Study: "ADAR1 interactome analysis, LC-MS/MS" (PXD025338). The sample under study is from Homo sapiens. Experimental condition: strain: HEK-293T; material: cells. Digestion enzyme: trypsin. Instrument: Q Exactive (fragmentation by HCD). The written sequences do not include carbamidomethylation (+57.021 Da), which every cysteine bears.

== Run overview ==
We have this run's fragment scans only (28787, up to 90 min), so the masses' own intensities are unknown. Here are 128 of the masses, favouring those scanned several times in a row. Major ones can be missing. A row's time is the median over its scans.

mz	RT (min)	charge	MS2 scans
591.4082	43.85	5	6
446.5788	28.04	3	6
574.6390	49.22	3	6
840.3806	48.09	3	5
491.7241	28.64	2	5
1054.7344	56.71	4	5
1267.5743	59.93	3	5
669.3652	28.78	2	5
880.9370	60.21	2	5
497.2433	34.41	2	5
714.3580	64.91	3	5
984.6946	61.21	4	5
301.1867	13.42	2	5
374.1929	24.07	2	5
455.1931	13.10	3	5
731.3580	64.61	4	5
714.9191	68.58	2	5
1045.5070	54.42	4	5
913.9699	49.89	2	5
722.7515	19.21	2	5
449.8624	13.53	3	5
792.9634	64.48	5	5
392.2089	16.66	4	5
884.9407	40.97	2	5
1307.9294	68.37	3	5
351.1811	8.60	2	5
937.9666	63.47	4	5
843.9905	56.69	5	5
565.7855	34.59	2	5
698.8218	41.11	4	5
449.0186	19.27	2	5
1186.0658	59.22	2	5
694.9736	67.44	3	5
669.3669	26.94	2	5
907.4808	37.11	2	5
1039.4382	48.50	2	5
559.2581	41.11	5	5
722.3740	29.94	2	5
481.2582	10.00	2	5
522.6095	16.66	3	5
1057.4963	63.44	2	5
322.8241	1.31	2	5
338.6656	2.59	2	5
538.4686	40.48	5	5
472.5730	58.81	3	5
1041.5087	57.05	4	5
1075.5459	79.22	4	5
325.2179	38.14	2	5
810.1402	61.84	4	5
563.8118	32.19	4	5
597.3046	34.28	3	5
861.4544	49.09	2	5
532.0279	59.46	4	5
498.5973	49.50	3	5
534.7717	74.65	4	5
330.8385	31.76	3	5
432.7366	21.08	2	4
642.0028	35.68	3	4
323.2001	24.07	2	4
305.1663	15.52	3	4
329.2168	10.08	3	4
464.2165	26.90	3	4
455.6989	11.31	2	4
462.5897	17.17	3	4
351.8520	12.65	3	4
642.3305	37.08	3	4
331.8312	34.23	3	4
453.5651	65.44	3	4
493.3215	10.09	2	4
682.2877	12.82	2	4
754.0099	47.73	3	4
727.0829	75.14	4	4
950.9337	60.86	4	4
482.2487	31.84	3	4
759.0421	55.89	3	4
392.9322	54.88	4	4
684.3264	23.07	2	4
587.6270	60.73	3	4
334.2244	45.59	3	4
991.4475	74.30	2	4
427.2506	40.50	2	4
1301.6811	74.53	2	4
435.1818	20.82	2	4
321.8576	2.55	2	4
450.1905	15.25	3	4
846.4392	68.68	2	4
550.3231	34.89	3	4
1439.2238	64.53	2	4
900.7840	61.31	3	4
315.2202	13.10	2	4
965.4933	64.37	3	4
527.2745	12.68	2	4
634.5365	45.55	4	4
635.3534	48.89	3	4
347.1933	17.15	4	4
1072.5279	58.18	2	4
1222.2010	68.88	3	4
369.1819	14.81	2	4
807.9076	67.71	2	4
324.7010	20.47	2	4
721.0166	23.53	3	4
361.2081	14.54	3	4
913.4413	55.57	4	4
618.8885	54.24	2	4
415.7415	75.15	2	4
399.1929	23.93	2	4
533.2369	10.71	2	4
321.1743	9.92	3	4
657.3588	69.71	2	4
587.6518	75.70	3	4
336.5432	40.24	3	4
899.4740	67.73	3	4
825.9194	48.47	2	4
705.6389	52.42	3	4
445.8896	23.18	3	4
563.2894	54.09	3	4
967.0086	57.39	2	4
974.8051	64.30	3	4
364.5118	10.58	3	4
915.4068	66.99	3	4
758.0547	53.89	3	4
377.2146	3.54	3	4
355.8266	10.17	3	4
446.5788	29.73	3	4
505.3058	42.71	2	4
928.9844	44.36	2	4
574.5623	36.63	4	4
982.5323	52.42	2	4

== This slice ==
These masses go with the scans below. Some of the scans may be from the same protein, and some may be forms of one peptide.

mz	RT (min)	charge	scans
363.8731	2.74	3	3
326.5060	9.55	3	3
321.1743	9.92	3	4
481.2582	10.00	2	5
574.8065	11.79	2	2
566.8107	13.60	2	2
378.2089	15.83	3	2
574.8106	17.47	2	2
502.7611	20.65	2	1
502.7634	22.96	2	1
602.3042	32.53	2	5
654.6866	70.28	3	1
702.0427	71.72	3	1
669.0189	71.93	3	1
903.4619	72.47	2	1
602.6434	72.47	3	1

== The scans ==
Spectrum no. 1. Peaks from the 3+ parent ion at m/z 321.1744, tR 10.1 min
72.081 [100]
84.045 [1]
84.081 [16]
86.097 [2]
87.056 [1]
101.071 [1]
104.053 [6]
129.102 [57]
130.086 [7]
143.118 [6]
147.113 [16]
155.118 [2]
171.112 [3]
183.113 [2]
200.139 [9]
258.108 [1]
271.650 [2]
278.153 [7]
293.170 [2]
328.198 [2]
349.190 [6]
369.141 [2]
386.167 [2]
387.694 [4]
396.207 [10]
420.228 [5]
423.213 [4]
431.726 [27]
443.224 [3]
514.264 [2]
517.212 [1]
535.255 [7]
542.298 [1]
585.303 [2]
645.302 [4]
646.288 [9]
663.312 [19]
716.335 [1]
Annotation:
147.113,y1
278.153,y2
349.190,y3
420.228,y4
535.255,y5
663.312,y6
396.207,y7 2+
431.726,y8 2+
171.112,b2
542.298,b5
271.650,b5 2+
129.102,y1-H2O
130.086,y1-NH3
645.302,y6-H2O
646.288,y6-NH3
387.694,y7-NH3 2+
423.213,y8-NH3 2+
143.118,a2
200.139,AK internal
258.108,DAA internal
328.198,AKQ internal
386.167,QDAA internal
443.224,AKQD internal
72.081,Imm-V
84.045,Imm-Q-NH3
84.081,Imm-K-NH3
101.071,Imm-Q
104.053,Imm-M
Peptide call: VAKQDAAMK (fairly confident)
Source protein: Double-stranded RNA-specific adenosine deaminase (ADAR, P55265)

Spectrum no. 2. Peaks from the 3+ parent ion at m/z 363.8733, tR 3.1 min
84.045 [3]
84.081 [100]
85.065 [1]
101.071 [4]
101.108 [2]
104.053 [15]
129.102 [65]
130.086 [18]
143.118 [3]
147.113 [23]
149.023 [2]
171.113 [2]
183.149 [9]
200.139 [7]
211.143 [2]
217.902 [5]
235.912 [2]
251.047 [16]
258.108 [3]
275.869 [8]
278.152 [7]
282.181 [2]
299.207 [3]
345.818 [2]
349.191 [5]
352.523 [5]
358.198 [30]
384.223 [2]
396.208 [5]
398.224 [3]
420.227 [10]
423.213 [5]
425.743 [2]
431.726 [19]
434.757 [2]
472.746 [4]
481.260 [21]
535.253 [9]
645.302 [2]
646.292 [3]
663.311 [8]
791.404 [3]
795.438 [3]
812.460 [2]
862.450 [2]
Relative to scan 1, the neutral mass is about 128.10 Da heavier. Shared peaks include that scan's y1, y2, y3, y4, y5, y6, y7 2+ and y8 2+. Moved by the same mass: that scan's b2 to 299.207 (b3 here).
Annotation:
147.113,y1
278.152,y2
349.191,y3
420.227,y4
535.253,y5
663.311,y6
791.404,y7
396.208,y7 2+
862.450,y8
431.726,y8 2+
481.260,y9 2+
299.207,b3
812.460,b8
129.102,y1-H2O
130.086,y1-NH3
645.302,y6-H2O
646.292,y6-NH3
423.213,y8-NH3 2+
472.746,y9-NH3 2+
211.143,b2-NH3
282.181,b3-NH3
795.438,b8-NH3
398.224,b8-NH3 2+
101.108,a1
358.198,parent-NH3 3+
143.118,VA-CO internal
171.113,VA internal
200.139,AK internal
258.108,DAA internal
84.045,Imm-Q-NH3
84.081,Imm-K-NH3
101.071,Imm-Q
104.053,Imm-M
Peptide call: KVAKQDAAMK (confident)
Source protein: Double-stranded RNA-specific adenosine deaminase (ADAR, P55265)

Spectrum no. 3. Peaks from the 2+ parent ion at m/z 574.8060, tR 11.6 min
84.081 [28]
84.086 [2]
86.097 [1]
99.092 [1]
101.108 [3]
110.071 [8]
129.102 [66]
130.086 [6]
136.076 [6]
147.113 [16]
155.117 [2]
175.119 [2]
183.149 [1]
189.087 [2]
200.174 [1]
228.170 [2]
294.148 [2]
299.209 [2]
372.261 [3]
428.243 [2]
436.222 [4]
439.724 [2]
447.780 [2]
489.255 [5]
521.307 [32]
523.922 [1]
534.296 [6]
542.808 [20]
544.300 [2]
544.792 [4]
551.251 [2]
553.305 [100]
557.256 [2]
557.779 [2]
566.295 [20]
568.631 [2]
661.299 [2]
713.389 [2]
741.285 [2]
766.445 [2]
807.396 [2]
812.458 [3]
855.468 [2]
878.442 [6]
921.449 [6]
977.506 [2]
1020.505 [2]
Annotation:
147.113,y1
294.148,y2
436.222,y4
551.251,y5
807.396,y7
878.442,y8
439.724,y8 2+
977.506,y9
489.255,y9 2+
713.389,b6
855.468,b8
428.243,b8 2+
129.102,y1-H2O
130.086,y1-NH3
661.299,y6-H2O
542.808,parent-CH4SO 2+
566.295,parent-NH3 2+
84.081,Imm-K-NH3
101.108,Imm-K
Peptide call: K[Carbamyl]VAKQDAAM[Oxidation]K (leaning) or KVAK[Carbamyl]QDAAM[Oxidation]K (doubtful) or [Carbamyl]-KVAKQDAAM[Oxidation]K (doubtful)
These differ only in where the modification sits.
Source protein: Double-stranded RNA-specific adenosine deaminase (ADAR, P55265)

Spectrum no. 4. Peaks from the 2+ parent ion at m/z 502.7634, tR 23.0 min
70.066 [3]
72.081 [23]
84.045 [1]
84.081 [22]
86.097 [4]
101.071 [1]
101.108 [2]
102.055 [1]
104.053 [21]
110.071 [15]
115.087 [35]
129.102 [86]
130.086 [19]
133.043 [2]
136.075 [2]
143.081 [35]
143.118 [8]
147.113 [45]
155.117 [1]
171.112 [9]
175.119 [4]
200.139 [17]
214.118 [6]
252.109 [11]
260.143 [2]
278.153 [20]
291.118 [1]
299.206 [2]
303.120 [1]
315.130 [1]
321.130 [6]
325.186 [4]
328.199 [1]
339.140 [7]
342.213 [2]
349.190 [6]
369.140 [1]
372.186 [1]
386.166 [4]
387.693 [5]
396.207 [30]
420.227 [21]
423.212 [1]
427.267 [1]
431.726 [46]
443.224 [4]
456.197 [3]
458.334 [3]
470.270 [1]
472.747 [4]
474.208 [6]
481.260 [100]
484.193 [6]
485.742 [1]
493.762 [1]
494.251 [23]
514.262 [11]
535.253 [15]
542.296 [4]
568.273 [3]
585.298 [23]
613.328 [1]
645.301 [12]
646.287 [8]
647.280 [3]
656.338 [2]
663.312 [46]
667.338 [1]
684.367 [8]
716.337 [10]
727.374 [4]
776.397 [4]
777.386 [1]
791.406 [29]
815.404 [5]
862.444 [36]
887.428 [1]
Compared with scan 1, this peptide measures about 43.01 Da heavier. The peaks in common include scan 1's y1, y2, y3, y4, y5, y6, y7 2+ and y8 2+. Shifted by that mass: that scan's b2 to 214.118, b5 to 585.298.
Annotation:
147.113,y1
278.153,y2
349.190,y3
420.227,y4
535.253,y5
663.312,y6
791.406,y7
396.207,y7 2+
862.444,y8
431.726,y8 2+
143.081,b1
214.118,b2
342.213,b3
470.270,b4
585.298,b5
656.338,b6
727.374,b7
129.102,y1-H2O
130.086,y1-NH3
260.143,y2-H2O
645.301,y6-H2O
646.287,y6-NH3
387.693,y7-NH3 2+
423.212,y8-NH3 2+
325.186,b3-NH3
568.273,b5-NH3
115.087,a1
493.762,parent-H2O 2+
494.251,parent-NH3 2+
200.139,AK internal
315.130,QDA internal
328.199,AKQ internal
372.186,KQD internal
386.166,QDAA internal
443.224,AKQD internal
72.081,Imm-V
84.045,Imm-Q-NH3
84.081,Imm-K-NH3
101.071,Imm-Q
101.108,Imm-K
104.053,Imm-M
Peptide call: [Carbamyl]-VAKQDAAMK (fairly confident)
Source protein: Double-stranded RNA-specific adenosine deaminase (ADAR, P55265)

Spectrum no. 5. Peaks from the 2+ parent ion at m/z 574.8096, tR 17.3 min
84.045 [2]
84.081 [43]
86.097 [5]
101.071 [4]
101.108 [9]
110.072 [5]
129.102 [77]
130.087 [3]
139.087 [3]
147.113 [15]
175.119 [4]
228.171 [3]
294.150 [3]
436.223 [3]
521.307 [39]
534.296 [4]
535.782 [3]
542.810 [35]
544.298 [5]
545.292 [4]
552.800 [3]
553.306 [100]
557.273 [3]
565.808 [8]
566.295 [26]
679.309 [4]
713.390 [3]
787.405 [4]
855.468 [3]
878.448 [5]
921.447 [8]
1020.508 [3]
Annotation:
147.113,y1
294.150,y2
436.223,y4
679.309,y6
921.447,y8
1020.508,y9
228.171,b2
713.390,b6
855.468,b8
129.102,y1-H2O
130.087,y1-NH3
101.108,a1
542.810,parent-CH4SO 2+
565.808,parent-H2O 2+
566.295,parent-NH3 2+
84.045,Imm-Q-NH3
84.081,Imm-K-NH3
101.071,Imm-Q
Peptide call: KVAK[Carbamyl]QDAAM[Oxidation]K (leaning)
Source protein: Double-stranded RNA-specific adenosine deaminase (ADAR, P55265), if the peptide is right

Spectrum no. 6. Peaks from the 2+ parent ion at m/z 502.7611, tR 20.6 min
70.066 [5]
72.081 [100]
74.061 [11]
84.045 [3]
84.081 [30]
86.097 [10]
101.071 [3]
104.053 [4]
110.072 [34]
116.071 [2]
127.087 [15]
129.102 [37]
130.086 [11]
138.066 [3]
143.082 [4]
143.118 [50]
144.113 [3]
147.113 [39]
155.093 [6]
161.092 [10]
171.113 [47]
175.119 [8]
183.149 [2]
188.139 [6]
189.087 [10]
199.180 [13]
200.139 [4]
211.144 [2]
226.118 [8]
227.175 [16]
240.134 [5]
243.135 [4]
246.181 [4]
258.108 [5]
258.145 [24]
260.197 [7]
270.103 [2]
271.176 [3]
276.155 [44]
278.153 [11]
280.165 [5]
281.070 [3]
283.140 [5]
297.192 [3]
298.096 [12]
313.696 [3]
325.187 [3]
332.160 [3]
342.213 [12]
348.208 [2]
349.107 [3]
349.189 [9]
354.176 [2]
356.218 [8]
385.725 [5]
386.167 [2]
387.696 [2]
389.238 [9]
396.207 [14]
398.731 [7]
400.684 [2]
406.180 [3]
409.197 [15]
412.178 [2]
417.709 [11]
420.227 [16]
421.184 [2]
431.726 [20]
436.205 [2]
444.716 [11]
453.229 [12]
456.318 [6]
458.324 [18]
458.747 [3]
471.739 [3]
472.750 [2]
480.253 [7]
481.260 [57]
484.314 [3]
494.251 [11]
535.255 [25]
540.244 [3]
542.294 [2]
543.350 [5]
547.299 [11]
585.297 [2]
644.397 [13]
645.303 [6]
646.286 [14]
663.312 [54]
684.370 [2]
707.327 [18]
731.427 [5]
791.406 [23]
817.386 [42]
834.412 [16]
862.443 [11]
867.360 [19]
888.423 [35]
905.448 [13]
Same precursor as scan 4, but 2 min earlier. A modification may sit on another residue here, which would move the fragments between the two sites. The peaks in common include that scan's b3, b5, y1, y2, y3, y4, y5 and y6.
Annotation:
147.113,y1
278.153,y2
349.189,y3
420.227,y4
535.255,y5
663.312,y6
332.160,y6 2+
834.412,y7
417.709,y7 2+
905.448,y8
453.229,y8 2+
171.113,b2
342.213,b3
585.297,b5
129.102,y1-H2O
130.086,y1-NH3
645.303,y6-H2O
646.286,y6-NH3
817.386,y7-NH3
409.197,y7-NH3 2+
888.423,y8-NH3
444.716,y8-NH3 2+
325.187,b3-NH3
143.118,a2
494.251,parent-NH3 2+
143.082,AA internal
258.108,DAA internal
386.167,QDAA internal
72.081,Imm-V
84.045,Imm-Q-NH3
84.081,Imm-K-NH3
101.071,Imm-Q
104.053,Imm-M
Peptide call: VAK[Carbamyl]QDAAMK (fairly confident)
Source protein: Double-stranded RNA-specific adenosine deaminase (ADAR, P55265)

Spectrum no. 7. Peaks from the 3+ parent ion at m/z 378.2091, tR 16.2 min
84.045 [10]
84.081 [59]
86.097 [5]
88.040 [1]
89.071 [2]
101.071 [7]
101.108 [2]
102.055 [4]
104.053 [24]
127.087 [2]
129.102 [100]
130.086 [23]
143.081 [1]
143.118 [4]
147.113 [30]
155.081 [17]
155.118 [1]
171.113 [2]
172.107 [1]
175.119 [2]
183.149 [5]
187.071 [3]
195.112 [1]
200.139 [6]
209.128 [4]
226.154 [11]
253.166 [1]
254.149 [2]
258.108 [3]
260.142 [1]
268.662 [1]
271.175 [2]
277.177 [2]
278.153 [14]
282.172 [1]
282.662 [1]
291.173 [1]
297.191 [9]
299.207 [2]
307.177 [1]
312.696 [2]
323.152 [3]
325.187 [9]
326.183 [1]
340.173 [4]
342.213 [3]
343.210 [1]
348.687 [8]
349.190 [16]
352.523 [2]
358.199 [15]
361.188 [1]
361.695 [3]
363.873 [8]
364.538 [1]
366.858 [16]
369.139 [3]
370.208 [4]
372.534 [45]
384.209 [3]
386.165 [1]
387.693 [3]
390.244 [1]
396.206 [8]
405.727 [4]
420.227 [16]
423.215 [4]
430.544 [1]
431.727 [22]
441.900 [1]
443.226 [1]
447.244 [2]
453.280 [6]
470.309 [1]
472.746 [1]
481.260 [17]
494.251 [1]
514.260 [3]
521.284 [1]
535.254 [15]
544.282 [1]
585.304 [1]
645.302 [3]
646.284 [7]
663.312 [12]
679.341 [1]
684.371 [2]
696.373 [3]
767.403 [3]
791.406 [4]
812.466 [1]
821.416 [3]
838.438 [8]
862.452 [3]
Compared with scan 2, the neutral mass is about 43.01 Da heavier. The peaks in common include scan 2's y4, y5, y6, y7, y7 2+, y8, y8 2+ and y9 2+. Moved by the same mass: that scan's b3 to 342.213.
Annotation:
147.113,y1
278.153,y2
349.190,y3
420.227,y4
535.254,y5
663.312,y6
791.406,y7
396.206,y7 2+
862.452,y8
431.727,y8 2+
481.260,y9 2+
172.107,b1
271.175,b2
342.213,b3
470.309,b4
129.102,y1-H2O
130.086,y1-NH3
260.142,y2-H2O
645.302,y6-H2O
646.284,y6-NH3
323.152,y6-H2O 2+
387.693,y7-NH3 2+
423.215,y8-NH3 2+
472.746,y9-NH3 2+
253.166,b2-H2O
254.149,b2-NH3
127.087,b2-H2O 2+
325.187,b3-NH3
453.280,b4-NH3
291.173,b5-NH3 2+
696.373,b6-NH3
348.687,b6-NH3 2+
767.403,b7-NH3
384.209,b7-NH3 2+
838.438,b8-NH3
372.534,parent-NH3 3+
143.081,AA internal
143.118,VA-CO internal
171.113,VA internal
187.071,DA internal
200.139,AK internal
258.108,DAA internal
299.207,VAK internal
386.165,QDAA internal
443.226,AKQD internal
84.045,Imm-Q-NH3
84.081,Imm-K-NH3
88.040,Imm-D
101.071,Imm-Q
101.108,Imm-K
104.053,Imm-M
Peptide call: [Carbamyl]-KVAKQDAAMK (fairly confident)
Source protein: Double-stranded RNA-specific adenosine deaminase (ADAR, P55265)

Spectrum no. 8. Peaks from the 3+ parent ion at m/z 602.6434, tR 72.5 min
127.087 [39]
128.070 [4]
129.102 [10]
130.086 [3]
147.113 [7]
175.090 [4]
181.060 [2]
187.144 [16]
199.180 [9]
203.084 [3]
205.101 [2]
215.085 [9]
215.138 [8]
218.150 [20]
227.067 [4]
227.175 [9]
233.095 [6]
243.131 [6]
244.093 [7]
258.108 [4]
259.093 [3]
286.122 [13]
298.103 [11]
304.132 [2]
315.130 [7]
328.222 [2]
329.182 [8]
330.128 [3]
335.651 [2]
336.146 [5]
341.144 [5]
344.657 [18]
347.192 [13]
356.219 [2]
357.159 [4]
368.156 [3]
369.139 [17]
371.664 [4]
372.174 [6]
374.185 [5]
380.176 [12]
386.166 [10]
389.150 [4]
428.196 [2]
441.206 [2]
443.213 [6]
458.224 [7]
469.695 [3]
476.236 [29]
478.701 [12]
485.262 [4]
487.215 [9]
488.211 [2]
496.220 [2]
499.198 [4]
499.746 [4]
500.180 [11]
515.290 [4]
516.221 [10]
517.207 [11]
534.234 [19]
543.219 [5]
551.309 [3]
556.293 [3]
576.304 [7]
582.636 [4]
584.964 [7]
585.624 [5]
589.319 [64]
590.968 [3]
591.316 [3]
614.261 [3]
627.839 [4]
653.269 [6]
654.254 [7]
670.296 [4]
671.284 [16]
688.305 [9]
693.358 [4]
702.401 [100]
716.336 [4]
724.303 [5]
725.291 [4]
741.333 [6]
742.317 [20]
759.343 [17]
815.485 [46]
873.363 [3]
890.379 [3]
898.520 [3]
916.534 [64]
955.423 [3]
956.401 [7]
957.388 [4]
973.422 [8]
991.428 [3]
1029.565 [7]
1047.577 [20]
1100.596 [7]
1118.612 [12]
Annotation:
147.113,y1
218.150,y2
347.192,y3
476.236,y4
589.319,y5
702.401,y6
815.485,y7
916.534,y8
1047.577,y9
1118.612,y10
244.093,b2
315.130,b3
386.166,b4
517.207,b5
688.305,b6
344.657,b6 2+
759.343,b7
380.176,b7 2+
890.379,b8
991.428,b9
496.220,b9 2+
129.102,y1-H2O
130.086,y1-NH3
329.182,y3-H2O
458.224,y4-H2O
898.520,y8-H2O
1029.565,y9-H2O
515.290,y9-H2O 2+
1100.596,y10-H2O
227.067,b2-NH3
298.103,b3-NH3
368.156,b4-H2O
369.139,b4-NH3
499.198,b5-H2O
500.180,b5-NH3
670.296,b6-H2O
671.284,b6-NH3
335.651,b6-H2O 2+
336.146,b6-NH3 2+
741.333,b7-H2O
742.317,b7-NH3
371.664,b7-NH3 2+
873.363,b8-NH3
973.422,b9-H2O
487.215,b9-H2O 2+
175.090,AM-CO internal
187.144,TI-CO internal
199.180,IL-CO internal
203.084,AM internal
205.101,MT-CO internal
215.085,MT-H2O internal
215.138,TI internal
227.175,IL internal
233.095,MT internal
243.131,LE internal
258.108,DAA internal
259.093,EE internal
286.122,AMT-H2O internal
304.132,AMT internal
328.222,TIL internal
330.128,EEA internal
356.219,LLE internal
372.174,LEE internal
374.185,AMK[Carbamyl] internal
389.150,DAAM internal
443.213,LEEA internal
485.262,LLEE internal
Peptide call: QDAAMK[Carbamyl]AMTILLEEAK (fairly confident)
Source protein: Double-stranded RNA-specific adenosine deaminase (ADAR, P55265)

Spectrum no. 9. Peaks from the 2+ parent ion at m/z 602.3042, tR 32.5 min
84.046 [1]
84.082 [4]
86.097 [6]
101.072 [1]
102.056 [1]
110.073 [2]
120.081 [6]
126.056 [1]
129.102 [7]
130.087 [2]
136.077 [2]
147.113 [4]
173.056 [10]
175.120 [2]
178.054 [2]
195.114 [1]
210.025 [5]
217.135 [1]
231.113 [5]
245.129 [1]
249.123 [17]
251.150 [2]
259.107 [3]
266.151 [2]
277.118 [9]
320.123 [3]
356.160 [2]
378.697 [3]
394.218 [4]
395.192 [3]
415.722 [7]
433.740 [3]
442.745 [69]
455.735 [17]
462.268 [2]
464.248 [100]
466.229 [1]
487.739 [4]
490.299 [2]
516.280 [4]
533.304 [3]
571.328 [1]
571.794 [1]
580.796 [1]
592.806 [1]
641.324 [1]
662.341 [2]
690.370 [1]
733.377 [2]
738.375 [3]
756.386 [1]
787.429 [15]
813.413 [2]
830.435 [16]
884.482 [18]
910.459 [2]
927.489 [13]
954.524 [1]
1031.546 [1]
Annotation:
147.113,y1
462.268,y4
533.304,y5
662.341,y6
733.377,y7
830.435,y8
415.722,y8 2+
927.489,y9
464.248,y9 2+
277.118,b2
129.102,y1-H2O
130.087,y1-NH3
516.280,y5-NH3
813.413,y8-NH3
910.459,y9-NH3
455.735,y9-NH3 2+
259.107,b2-H2O
356.160,b3-H2O
102.056,a1
249.123,a2
195.114,PP internal
217.135,FP-CO internal
245.129,FP internal
266.151,PPA internal
395.192,PPAE internal
466.229,PPAEA internal
84.082,Imm-K-NH3
120.081,Imm-F
Peptide call: EFPPAEAGSK[Carbamyl]K (fairly confident)
Source protein: Double-stranded RNA-specific adenosine deaminase (ADAR, P55265)

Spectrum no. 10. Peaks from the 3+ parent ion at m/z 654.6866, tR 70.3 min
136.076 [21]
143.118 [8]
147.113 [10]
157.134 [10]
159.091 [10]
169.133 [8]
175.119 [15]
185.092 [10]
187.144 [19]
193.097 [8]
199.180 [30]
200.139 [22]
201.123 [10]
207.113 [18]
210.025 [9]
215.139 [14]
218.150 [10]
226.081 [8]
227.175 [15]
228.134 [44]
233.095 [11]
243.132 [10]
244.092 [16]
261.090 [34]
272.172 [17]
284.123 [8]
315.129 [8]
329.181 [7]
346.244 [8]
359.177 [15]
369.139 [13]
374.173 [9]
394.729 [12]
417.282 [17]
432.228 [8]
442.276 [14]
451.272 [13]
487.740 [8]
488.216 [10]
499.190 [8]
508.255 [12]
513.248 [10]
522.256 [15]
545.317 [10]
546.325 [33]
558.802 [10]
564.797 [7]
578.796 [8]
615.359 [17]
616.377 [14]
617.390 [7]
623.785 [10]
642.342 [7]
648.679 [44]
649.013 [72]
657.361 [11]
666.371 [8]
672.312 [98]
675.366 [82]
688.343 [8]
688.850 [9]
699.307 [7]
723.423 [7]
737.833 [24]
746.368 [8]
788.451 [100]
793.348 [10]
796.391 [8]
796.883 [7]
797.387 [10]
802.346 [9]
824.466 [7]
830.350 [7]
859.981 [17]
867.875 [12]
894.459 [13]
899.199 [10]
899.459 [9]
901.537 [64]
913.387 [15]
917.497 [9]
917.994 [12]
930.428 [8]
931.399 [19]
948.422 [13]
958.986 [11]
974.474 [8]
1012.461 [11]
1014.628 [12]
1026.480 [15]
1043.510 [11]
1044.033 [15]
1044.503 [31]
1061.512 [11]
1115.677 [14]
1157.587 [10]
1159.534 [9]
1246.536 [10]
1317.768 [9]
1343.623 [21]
Against scan 8, this peptide measures about 156.13 Da heavier. Shared peaks include scan 8's b2, b3, y1 and y2.
Annotation:
147.113,y1
218.150,y2
346.244,y3
417.282,y4
546.325,y5
675.366,y6
788.451,y7
394.729,y7 2+
901.537,y8
451.272,y8 2+
1014.628,y9
1115.677,y10
723.423,y13 2+
824.466,y15 2+
859.981,y16 2+
917.497,y17 2+
244.092,b2
315.129,b3
948.422,b9
1061.512,b10
200.139,y2-H2O
201.123,y2-NH3
657.361,y6-H2O
329.181,y6-H2O 2+
226.081,b2-H2O
369.139,b4-NH3
499.190,b5-H2O
699.307,b7-NH3
830.350,b8-NH3
930.428,b9-H2O
931.399,b9-NH3
1043.510,b10-H2O
522.256,b10-H2O 2+
578.796,b11-H2O 2+
899.459,b17-H2O 2+
648.679,parent-H2O 3+
649.013,parent-NH3 3+
187.144,TI-CO internal
199.180,IL-CO internal
215.139,TI internal
227.175,IL internal
233.095,MT internal
243.132,LE internal
432.228,KAMT internal
917.994,y17 2+ isotope
Peptide call: QDAAMKAMTILLEEAKAK (confident)
Source protein: Double-stranded RNA-specific adenosine deaminase (ADAR, P55265)

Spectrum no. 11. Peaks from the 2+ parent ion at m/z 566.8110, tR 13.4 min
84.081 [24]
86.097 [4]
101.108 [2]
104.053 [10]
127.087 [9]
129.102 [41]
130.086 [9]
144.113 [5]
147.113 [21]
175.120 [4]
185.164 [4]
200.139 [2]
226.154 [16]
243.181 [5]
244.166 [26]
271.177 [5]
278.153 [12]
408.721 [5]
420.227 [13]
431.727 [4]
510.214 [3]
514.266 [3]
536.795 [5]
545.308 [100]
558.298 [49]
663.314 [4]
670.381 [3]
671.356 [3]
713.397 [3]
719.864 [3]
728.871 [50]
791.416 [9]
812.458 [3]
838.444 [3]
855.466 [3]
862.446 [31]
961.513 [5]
Same neutral mass as scan 7, at another charge, but 3 min earlier. A modification may sit on another residue here, which would move the fragments between the two sites. Recurring here: scan 7's b2, y1, y2, y4, y6, y7, y8 and y8 2+.
Annotation:
147.113,y1
278.153,y2
420.227,y4
663.314,y6
791.416,y7
862.446,y8
431.727,y8 2+
961.513,y9
271.177,b2
713.397,b6
855.466,b8
129.102,y1-H2O
130.086,y1-NH3
838.444,b8-NH3
144.113,a1
243.181,a2
558.298,parent-NH3 2+
84.081,Imm-K-NH3
101.108,Imm-K
104.053,Imm-M
Peptide call: K[Carbamyl]VAKQDAAMK (leaning) or [Carbamyl]-KVAKQDAAMK (doubtful)
These differ only in where the modification sits.
Source protein: Double-stranded RNA-specific adenosine deaminase (ADAR, P55265)

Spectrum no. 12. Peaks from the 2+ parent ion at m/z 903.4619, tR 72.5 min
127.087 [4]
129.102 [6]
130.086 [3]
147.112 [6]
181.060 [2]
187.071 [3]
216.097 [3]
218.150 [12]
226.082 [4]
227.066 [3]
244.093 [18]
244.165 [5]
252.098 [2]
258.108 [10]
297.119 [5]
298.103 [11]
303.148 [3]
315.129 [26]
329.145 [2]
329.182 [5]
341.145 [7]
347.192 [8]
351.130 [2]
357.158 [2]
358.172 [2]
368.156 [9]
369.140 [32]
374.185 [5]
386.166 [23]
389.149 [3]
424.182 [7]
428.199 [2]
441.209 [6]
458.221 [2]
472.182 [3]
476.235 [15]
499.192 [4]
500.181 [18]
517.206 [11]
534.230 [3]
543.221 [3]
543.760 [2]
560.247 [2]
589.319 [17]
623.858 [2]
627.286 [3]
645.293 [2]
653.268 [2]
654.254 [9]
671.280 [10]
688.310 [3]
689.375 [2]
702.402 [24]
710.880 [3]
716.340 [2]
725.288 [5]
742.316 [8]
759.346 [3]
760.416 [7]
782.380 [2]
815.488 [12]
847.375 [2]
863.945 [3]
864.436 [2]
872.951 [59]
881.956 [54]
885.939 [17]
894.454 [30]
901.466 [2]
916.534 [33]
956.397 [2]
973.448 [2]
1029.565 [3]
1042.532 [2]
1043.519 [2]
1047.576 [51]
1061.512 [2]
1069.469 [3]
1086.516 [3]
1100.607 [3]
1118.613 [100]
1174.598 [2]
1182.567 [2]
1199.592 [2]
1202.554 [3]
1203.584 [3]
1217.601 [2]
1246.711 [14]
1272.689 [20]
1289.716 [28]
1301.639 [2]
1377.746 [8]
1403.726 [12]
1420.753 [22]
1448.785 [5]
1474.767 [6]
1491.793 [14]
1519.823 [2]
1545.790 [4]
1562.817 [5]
The same neutral mass as scan 8, at another charge and at about the same time. The peaks in common include that scan's y3, y4, y5, y6, y7, y8, y9 and y10.
Annotation:
147.112,y1
218.150,y2
347.192,y3
476.235,y4
589.319,y5
702.402,y6
815.488,y7
916.534,y8
1047.576,y9
1118.613,y10
1289.716,y11
1420.753,y12
710.880,y12 2+
1491.793,y13
1562.817,y14
244.093,b2
315.129,b3
386.166,b4
517.206,b5
688.310,b6
759.346,b7
1217.601,b11
129.102,y1-H2O
130.086,y1-NH3
329.182,y3-H2O
458.221,y4-H2O
1029.565,y9-H2O
1100.607,y10-H2O
1272.689,y11-NH3
1403.726,y12-NH3
1474.767,y13-NH3
1545.790,y14-NH3
226.082,b2-H2O
227.066,b2-NH3
297.119,b3-H2O
298.103,b3-NH3
368.156,b4-H2O
369.140,b4-NH3
499.192,b5-H2O
500.181,b5-NH3
671.280,b6-NH3
742.316,b7-NH3
1086.516,b10-H2O
543.760,b10-H2O 2+
1199.592,b11-H2O
216.097,a2
358.172,a4
894.454,parent-H2O 2+
187.071,DA internal
258.108,DAA internal
303.148,MK[Carbamyl] internal
374.185,AMK[Carbamyl] internal
389.149,DAAM internal
Peptide call: QDAAMK[Carbamyl]AMTILLEEAK (fairly confident)
Source protein: Double-stranded RNA-specific adenosine deaminase (ADAR, P55265)

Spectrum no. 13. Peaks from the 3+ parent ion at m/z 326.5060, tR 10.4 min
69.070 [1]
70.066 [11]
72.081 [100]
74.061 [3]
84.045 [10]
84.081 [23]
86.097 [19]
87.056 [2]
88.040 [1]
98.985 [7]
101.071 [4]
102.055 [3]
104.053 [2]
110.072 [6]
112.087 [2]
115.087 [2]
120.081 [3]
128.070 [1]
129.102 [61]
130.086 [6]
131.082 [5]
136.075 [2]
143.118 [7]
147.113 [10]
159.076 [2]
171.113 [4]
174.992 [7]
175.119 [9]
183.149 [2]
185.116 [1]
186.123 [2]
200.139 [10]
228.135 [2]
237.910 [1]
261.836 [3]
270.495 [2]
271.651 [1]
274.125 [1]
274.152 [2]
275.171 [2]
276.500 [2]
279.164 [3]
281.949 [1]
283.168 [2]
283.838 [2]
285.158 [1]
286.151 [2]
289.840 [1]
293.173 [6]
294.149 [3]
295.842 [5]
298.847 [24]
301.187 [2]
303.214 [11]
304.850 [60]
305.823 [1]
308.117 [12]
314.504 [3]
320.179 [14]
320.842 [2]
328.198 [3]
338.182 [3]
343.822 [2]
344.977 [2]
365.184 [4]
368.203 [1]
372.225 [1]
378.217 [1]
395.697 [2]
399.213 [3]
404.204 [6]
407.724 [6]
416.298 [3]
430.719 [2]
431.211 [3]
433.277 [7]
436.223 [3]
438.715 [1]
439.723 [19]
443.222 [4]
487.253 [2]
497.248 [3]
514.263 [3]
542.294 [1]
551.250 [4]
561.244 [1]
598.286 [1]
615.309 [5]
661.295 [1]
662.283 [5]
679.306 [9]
Compared with scan 1, the neutral mass is about 15.99 Da heavier. Recurring here: scan 1's b2, b5, b5 2+ and y1. Shifted by that mass: that scan's y2 to 294.149, y3 to 365.184, y4 to 436.223, y5 to 551.250, y6 to 679.306.
Annotation:
147.113,y1
74.061,y1 2+
294.149,y2
365.184,y3
436.223,y4
551.250,y5
679.306,y6
404.204,y7 2+
439.723,y8 2+
171.113,b2
542.294,b5
271.651,b5 2+
129.102,y1-H2O
130.086,y1-NH3
301.187,y3-CH4SO
372.225,y4-CH4SO
487.253,y5-CH4SO
615.309,y6-CH4SO
661.295,y6-H2O
662.283,y6-NH3
395.697,y7-NH3 2+
407.724,y8-CH4SO 2+
430.719,y8-H2O 2+
431.211,y8-NH3 2+
143.118,a2
328.198,AKQ internal
443.222,AKQD internal
72.081,Imm-V
84.045,Imm-Q-NH3
84.081,Imm-K-NH3
88.040,Imm-D
101.071,Imm-Q
104.053,Imm-M
Peptide call: VAKQDAAM[Oxidation]K (fairly confident)
Source protein: Double-stranded RNA-specific adenosine deaminase (ADAR, P55265)

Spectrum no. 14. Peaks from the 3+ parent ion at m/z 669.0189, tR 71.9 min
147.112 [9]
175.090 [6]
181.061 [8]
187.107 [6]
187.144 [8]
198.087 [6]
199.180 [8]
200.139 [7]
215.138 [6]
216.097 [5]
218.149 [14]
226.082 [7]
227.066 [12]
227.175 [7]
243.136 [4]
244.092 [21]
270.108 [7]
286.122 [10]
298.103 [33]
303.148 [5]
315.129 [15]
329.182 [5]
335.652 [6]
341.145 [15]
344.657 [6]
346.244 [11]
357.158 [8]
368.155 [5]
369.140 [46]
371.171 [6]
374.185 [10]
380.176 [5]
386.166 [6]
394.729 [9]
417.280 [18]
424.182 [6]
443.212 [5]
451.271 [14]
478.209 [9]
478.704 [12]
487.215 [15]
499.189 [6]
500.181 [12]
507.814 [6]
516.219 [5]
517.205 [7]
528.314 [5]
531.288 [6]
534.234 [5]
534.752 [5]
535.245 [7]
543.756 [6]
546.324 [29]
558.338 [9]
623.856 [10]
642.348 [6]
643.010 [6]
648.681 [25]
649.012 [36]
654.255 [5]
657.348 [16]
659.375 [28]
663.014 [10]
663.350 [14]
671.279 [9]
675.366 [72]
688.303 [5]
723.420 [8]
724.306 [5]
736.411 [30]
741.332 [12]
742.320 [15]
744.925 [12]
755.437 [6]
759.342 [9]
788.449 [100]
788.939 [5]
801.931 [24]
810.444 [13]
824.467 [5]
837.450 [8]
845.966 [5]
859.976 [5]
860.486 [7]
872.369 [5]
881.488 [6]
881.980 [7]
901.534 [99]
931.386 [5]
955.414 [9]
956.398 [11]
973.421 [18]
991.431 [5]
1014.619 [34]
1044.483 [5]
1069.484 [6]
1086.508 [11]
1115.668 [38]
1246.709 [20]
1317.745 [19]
Against scan 10, this peptide measures about 43.00 Da heavier. Shared peaks include that scan's y5, y6, y7, y7 2+, y8, y8 2+, y9 and y10. Moved by the same mass, divided by the ion's charge: that scan's b9 to 991.431, y13 2+ to 744.925, y15 2+ to 845.966, y16 2+ to 881.488.
Annotation:
147.112,y1
218.149,y2
346.244,y3
417.280,y4
546.324,y5
675.366,y6
788.449,y7
394.729,y7 2+
901.534,y8
451.271,y8 2+
1014.619,y9
507.814,y9 2+
1115.668,y10
558.338,y10 2+
1246.709,y11
623.856,y11 2+
1317.745,y12
659.375,y12 2+
744.925,y13 2+
810.444,y14 2+
845.966,y15 2+
881.488,y16 2+
244.092,b2
315.129,b3
386.166,b4
517.205,b5
688.303,b6
344.657,b6 2+
759.342,b7
380.176,b7 2+
991.431,b9
200.139,y2-H2O
528.314,y5-H2O
329.182,y6-H2O 2+
736.411,y13-NH3 2+
801.931,y14-NH3 2+
837.450,y15-NH3 2+
226.082,b2-H2O
227.066,b2-NH3
298.103,b3-NH3
368.155,b4-H2O
369.140,b4-NH3
500.181,b5-NH3
671.279,b6-NH3
335.652,b6-H2O 2+
741.332,b7-H2O
742.320,b7-NH3
371.171,b7-H2O 2+
872.369,b8-H2O
973.421,b9-H2O
487.215,b9-H2O 2+
1086.508,b10-H2O
543.756,b10-H2O 2+
216.097,a2
663.014,parent-H2O 3+
663.350,parent-NH3 3+
187.144,TI-CO internal
199.180,IL-CO internal
215.138,TI internal
227.175,IL internal
243.136,LE internal
303.148,MK[Carbamyl] internal
374.185,AMK[Carbamyl] internal
443.212,LEEA internal
Peptide call: QDAAMK[Carbamyl]AMTILLEEAKAK (fairly confident)
Source protein: Double-stranded RNA-specific adenosine deaminase (ADAR, P55265)

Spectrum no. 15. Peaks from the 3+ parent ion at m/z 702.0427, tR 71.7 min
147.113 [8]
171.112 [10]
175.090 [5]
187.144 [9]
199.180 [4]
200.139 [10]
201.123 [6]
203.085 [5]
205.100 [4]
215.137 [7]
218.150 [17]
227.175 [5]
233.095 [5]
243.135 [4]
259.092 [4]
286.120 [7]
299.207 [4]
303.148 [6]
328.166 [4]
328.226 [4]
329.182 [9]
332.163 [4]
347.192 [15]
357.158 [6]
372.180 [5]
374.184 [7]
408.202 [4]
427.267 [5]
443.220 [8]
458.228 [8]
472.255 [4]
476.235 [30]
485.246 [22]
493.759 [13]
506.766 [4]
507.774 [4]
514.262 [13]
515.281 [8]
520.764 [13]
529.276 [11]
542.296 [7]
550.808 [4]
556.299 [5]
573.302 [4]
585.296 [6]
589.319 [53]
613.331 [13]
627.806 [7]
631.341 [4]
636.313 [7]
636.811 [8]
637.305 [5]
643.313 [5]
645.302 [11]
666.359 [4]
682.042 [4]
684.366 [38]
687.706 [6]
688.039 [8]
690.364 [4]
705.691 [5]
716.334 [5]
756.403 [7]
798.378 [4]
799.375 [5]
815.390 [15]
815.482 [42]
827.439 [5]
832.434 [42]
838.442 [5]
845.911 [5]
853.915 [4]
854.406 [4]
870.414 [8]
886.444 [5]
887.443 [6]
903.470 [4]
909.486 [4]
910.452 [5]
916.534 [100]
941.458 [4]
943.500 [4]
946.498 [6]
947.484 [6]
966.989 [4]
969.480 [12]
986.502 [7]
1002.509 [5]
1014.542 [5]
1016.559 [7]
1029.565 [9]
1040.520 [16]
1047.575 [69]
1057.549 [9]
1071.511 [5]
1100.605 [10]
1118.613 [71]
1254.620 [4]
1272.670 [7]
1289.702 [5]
Against scan 12, this peptide measures about 298.20 Da heavier. Shared peaks include that scan's y3, y4, y5, y7, y8, y9, y10 and y11. Shifted by that mass: scan 12's b2 to 542.296 (b5 here), b3 to 613.331 (b6 here), b4 to 684.366 (b7 here), b6 to 986.502 (b9 here), b7 to 1057.549 (b10 here).
Annotation:
147.113,y1
218.150,y2
347.192,y3
476.235,y4
589.319,y5
815.482,y7
916.534,y8
1047.575,y9
1118.613,y10
1289.702,y11
171.112,b2
299.207,b3
427.267,b4
542.296,b5
613.331,b6
684.366,b7
408.202,b8 2+
986.502,b9
493.759,b9 2+
1057.549,b10
529.276,b10 2+
200.139,y2-H2O
201.123,y2-NH3
329.182,y3-H2O
458.228,y4-H2O
1029.565,y9-H2O
515.281,y9-H2O 2+
1100.605,y10-H2O
550.808,y10-H2O 2+
666.359,b7-H2O
798.378,b8-NH3
969.480,b9-NH3
485.246,b9-NH3 2+
1040.520,b10-NH3
520.764,b10-NH3 2+
636.313,b12-H2O 2+
636.811,b12-NH3 2+
175.090,AM-CO internal
187.144,TI-CO internal
199.180,IL-CO internal
203.085,AM internal
205.100,MT-CO internal
215.137,TI internal
227.175,IL internal
233.095,MT internal
243.135,LE internal
259.092,EE internal
303.148,MK[Carbamyl] internal
328.226,TIL internal
374.184,AMK[Carbamyl] internal
Peptide call: VAKQDAAMK[Carbamyl]AMTILLEEAK (fairly confident)
Source protein: Double-stranded RNA-specific adenosine deaminase (ADAR, P55265)

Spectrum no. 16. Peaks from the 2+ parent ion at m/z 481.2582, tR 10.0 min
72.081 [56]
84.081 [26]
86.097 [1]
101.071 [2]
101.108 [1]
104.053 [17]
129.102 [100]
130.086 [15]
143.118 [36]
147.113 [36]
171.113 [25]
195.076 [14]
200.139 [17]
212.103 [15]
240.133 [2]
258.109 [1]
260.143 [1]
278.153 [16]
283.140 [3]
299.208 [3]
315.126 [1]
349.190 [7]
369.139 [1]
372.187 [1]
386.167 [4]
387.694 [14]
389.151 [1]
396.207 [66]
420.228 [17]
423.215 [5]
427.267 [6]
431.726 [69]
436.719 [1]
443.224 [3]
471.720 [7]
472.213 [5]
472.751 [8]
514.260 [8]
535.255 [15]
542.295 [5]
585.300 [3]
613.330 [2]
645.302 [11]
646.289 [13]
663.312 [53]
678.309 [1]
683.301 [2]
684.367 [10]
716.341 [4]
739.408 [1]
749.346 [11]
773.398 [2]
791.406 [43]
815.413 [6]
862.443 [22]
Same neutral mass as scan 1, in a different charge state and at about the same time. The peaks in common include scan 1's y1, y2, y3, y4, y5, y6, y7 2+ and y8 2+.
Annotation:
147.113,y1
278.153,y2
349.190,y3
420.228,y4
535.255,y5
663.312,y6
791.406,y7
396.207,y7 2+
862.443,y8
431.726,y8 2+
171.113,b2
299.208,b3
427.267,b4
542.295,b5
613.330,b6
684.367,b7
815.413,b8
129.102,y1-H2O
130.086,y1-NH3
260.143,y2-H2O
645.302,y6-H2O
646.289,y6-NH3
773.398,y7-H2O
387.694,y7-NH3 2+
423.215,y8-NH3 2+
143.118,a2
472.751,parent-NH3 2+
200.139,AK internal
258.109,DAA internal
372.187,KQD internal
386.167,QDAA internal
389.151,DAAM internal
443.224,AKQD internal
72.081,Imm-V
84.081,Imm-K-NH3
101.071,Imm-Q
101.108,Imm-K
104.053,Imm-M
Peptide call: VAKQDAAMK (fairly confident)
Source protein: Double-stranded RNA-specific adenosine deaminase (ADAR, P55265)

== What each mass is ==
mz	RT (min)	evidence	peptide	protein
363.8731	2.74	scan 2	KVAKQDAAMK	ADAR
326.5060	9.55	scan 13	VAKQDAAM[Oxidation]K	ADAR
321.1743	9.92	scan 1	VAKQDAAMK	ADAR
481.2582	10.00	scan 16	VAKQDAAMK	ADAR
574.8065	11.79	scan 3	K[Carbamyl]VAKQDAAM[Oxidation]K (site uncertain)	ADAR
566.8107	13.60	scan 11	K[Carbamyl]VAKQDAAMK (site uncertain)	ADAR
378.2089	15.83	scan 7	[Carbamyl]-KVAKQDAAMK	ADAR
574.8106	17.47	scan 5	KVAK[Carbamyl]QDAAM[Oxidation]K (uncertain)	ADAR, if the peptide is right
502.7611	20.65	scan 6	VAK[Carbamyl]QDAAMK	ADAR
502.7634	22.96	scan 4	[Carbamyl]-VAKQDAAMK	ADAR
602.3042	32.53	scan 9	EFPPAEAGSK[Carbamyl]K	ADAR
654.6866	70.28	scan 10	QDAAMKAMTILLEEAKAK	ADAR
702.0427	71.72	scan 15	VAKQDAAMK[Carbamyl]AMTILLEEAK	ADAR
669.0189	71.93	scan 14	QDAAMK[Carbamyl]AMTILLEEAKAK	ADAR
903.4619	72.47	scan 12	QDAAMK[Carbamyl]AMTILLEEAK	ADAR
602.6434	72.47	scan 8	QDAAMK[Carbamyl]AMTILLEEAK	ADAR

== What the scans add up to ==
- Scans 1, 2, 3, 4, 6, 7, 8, 9, 10, 11, 12, 13, 14, 15 and 16: 6 peptides of Double-stranded RNA-specific adenosine deaminase (ADAR, P55265). These scans cover residues 545-576 of its 1226 residues. Scan 5 may belong here too.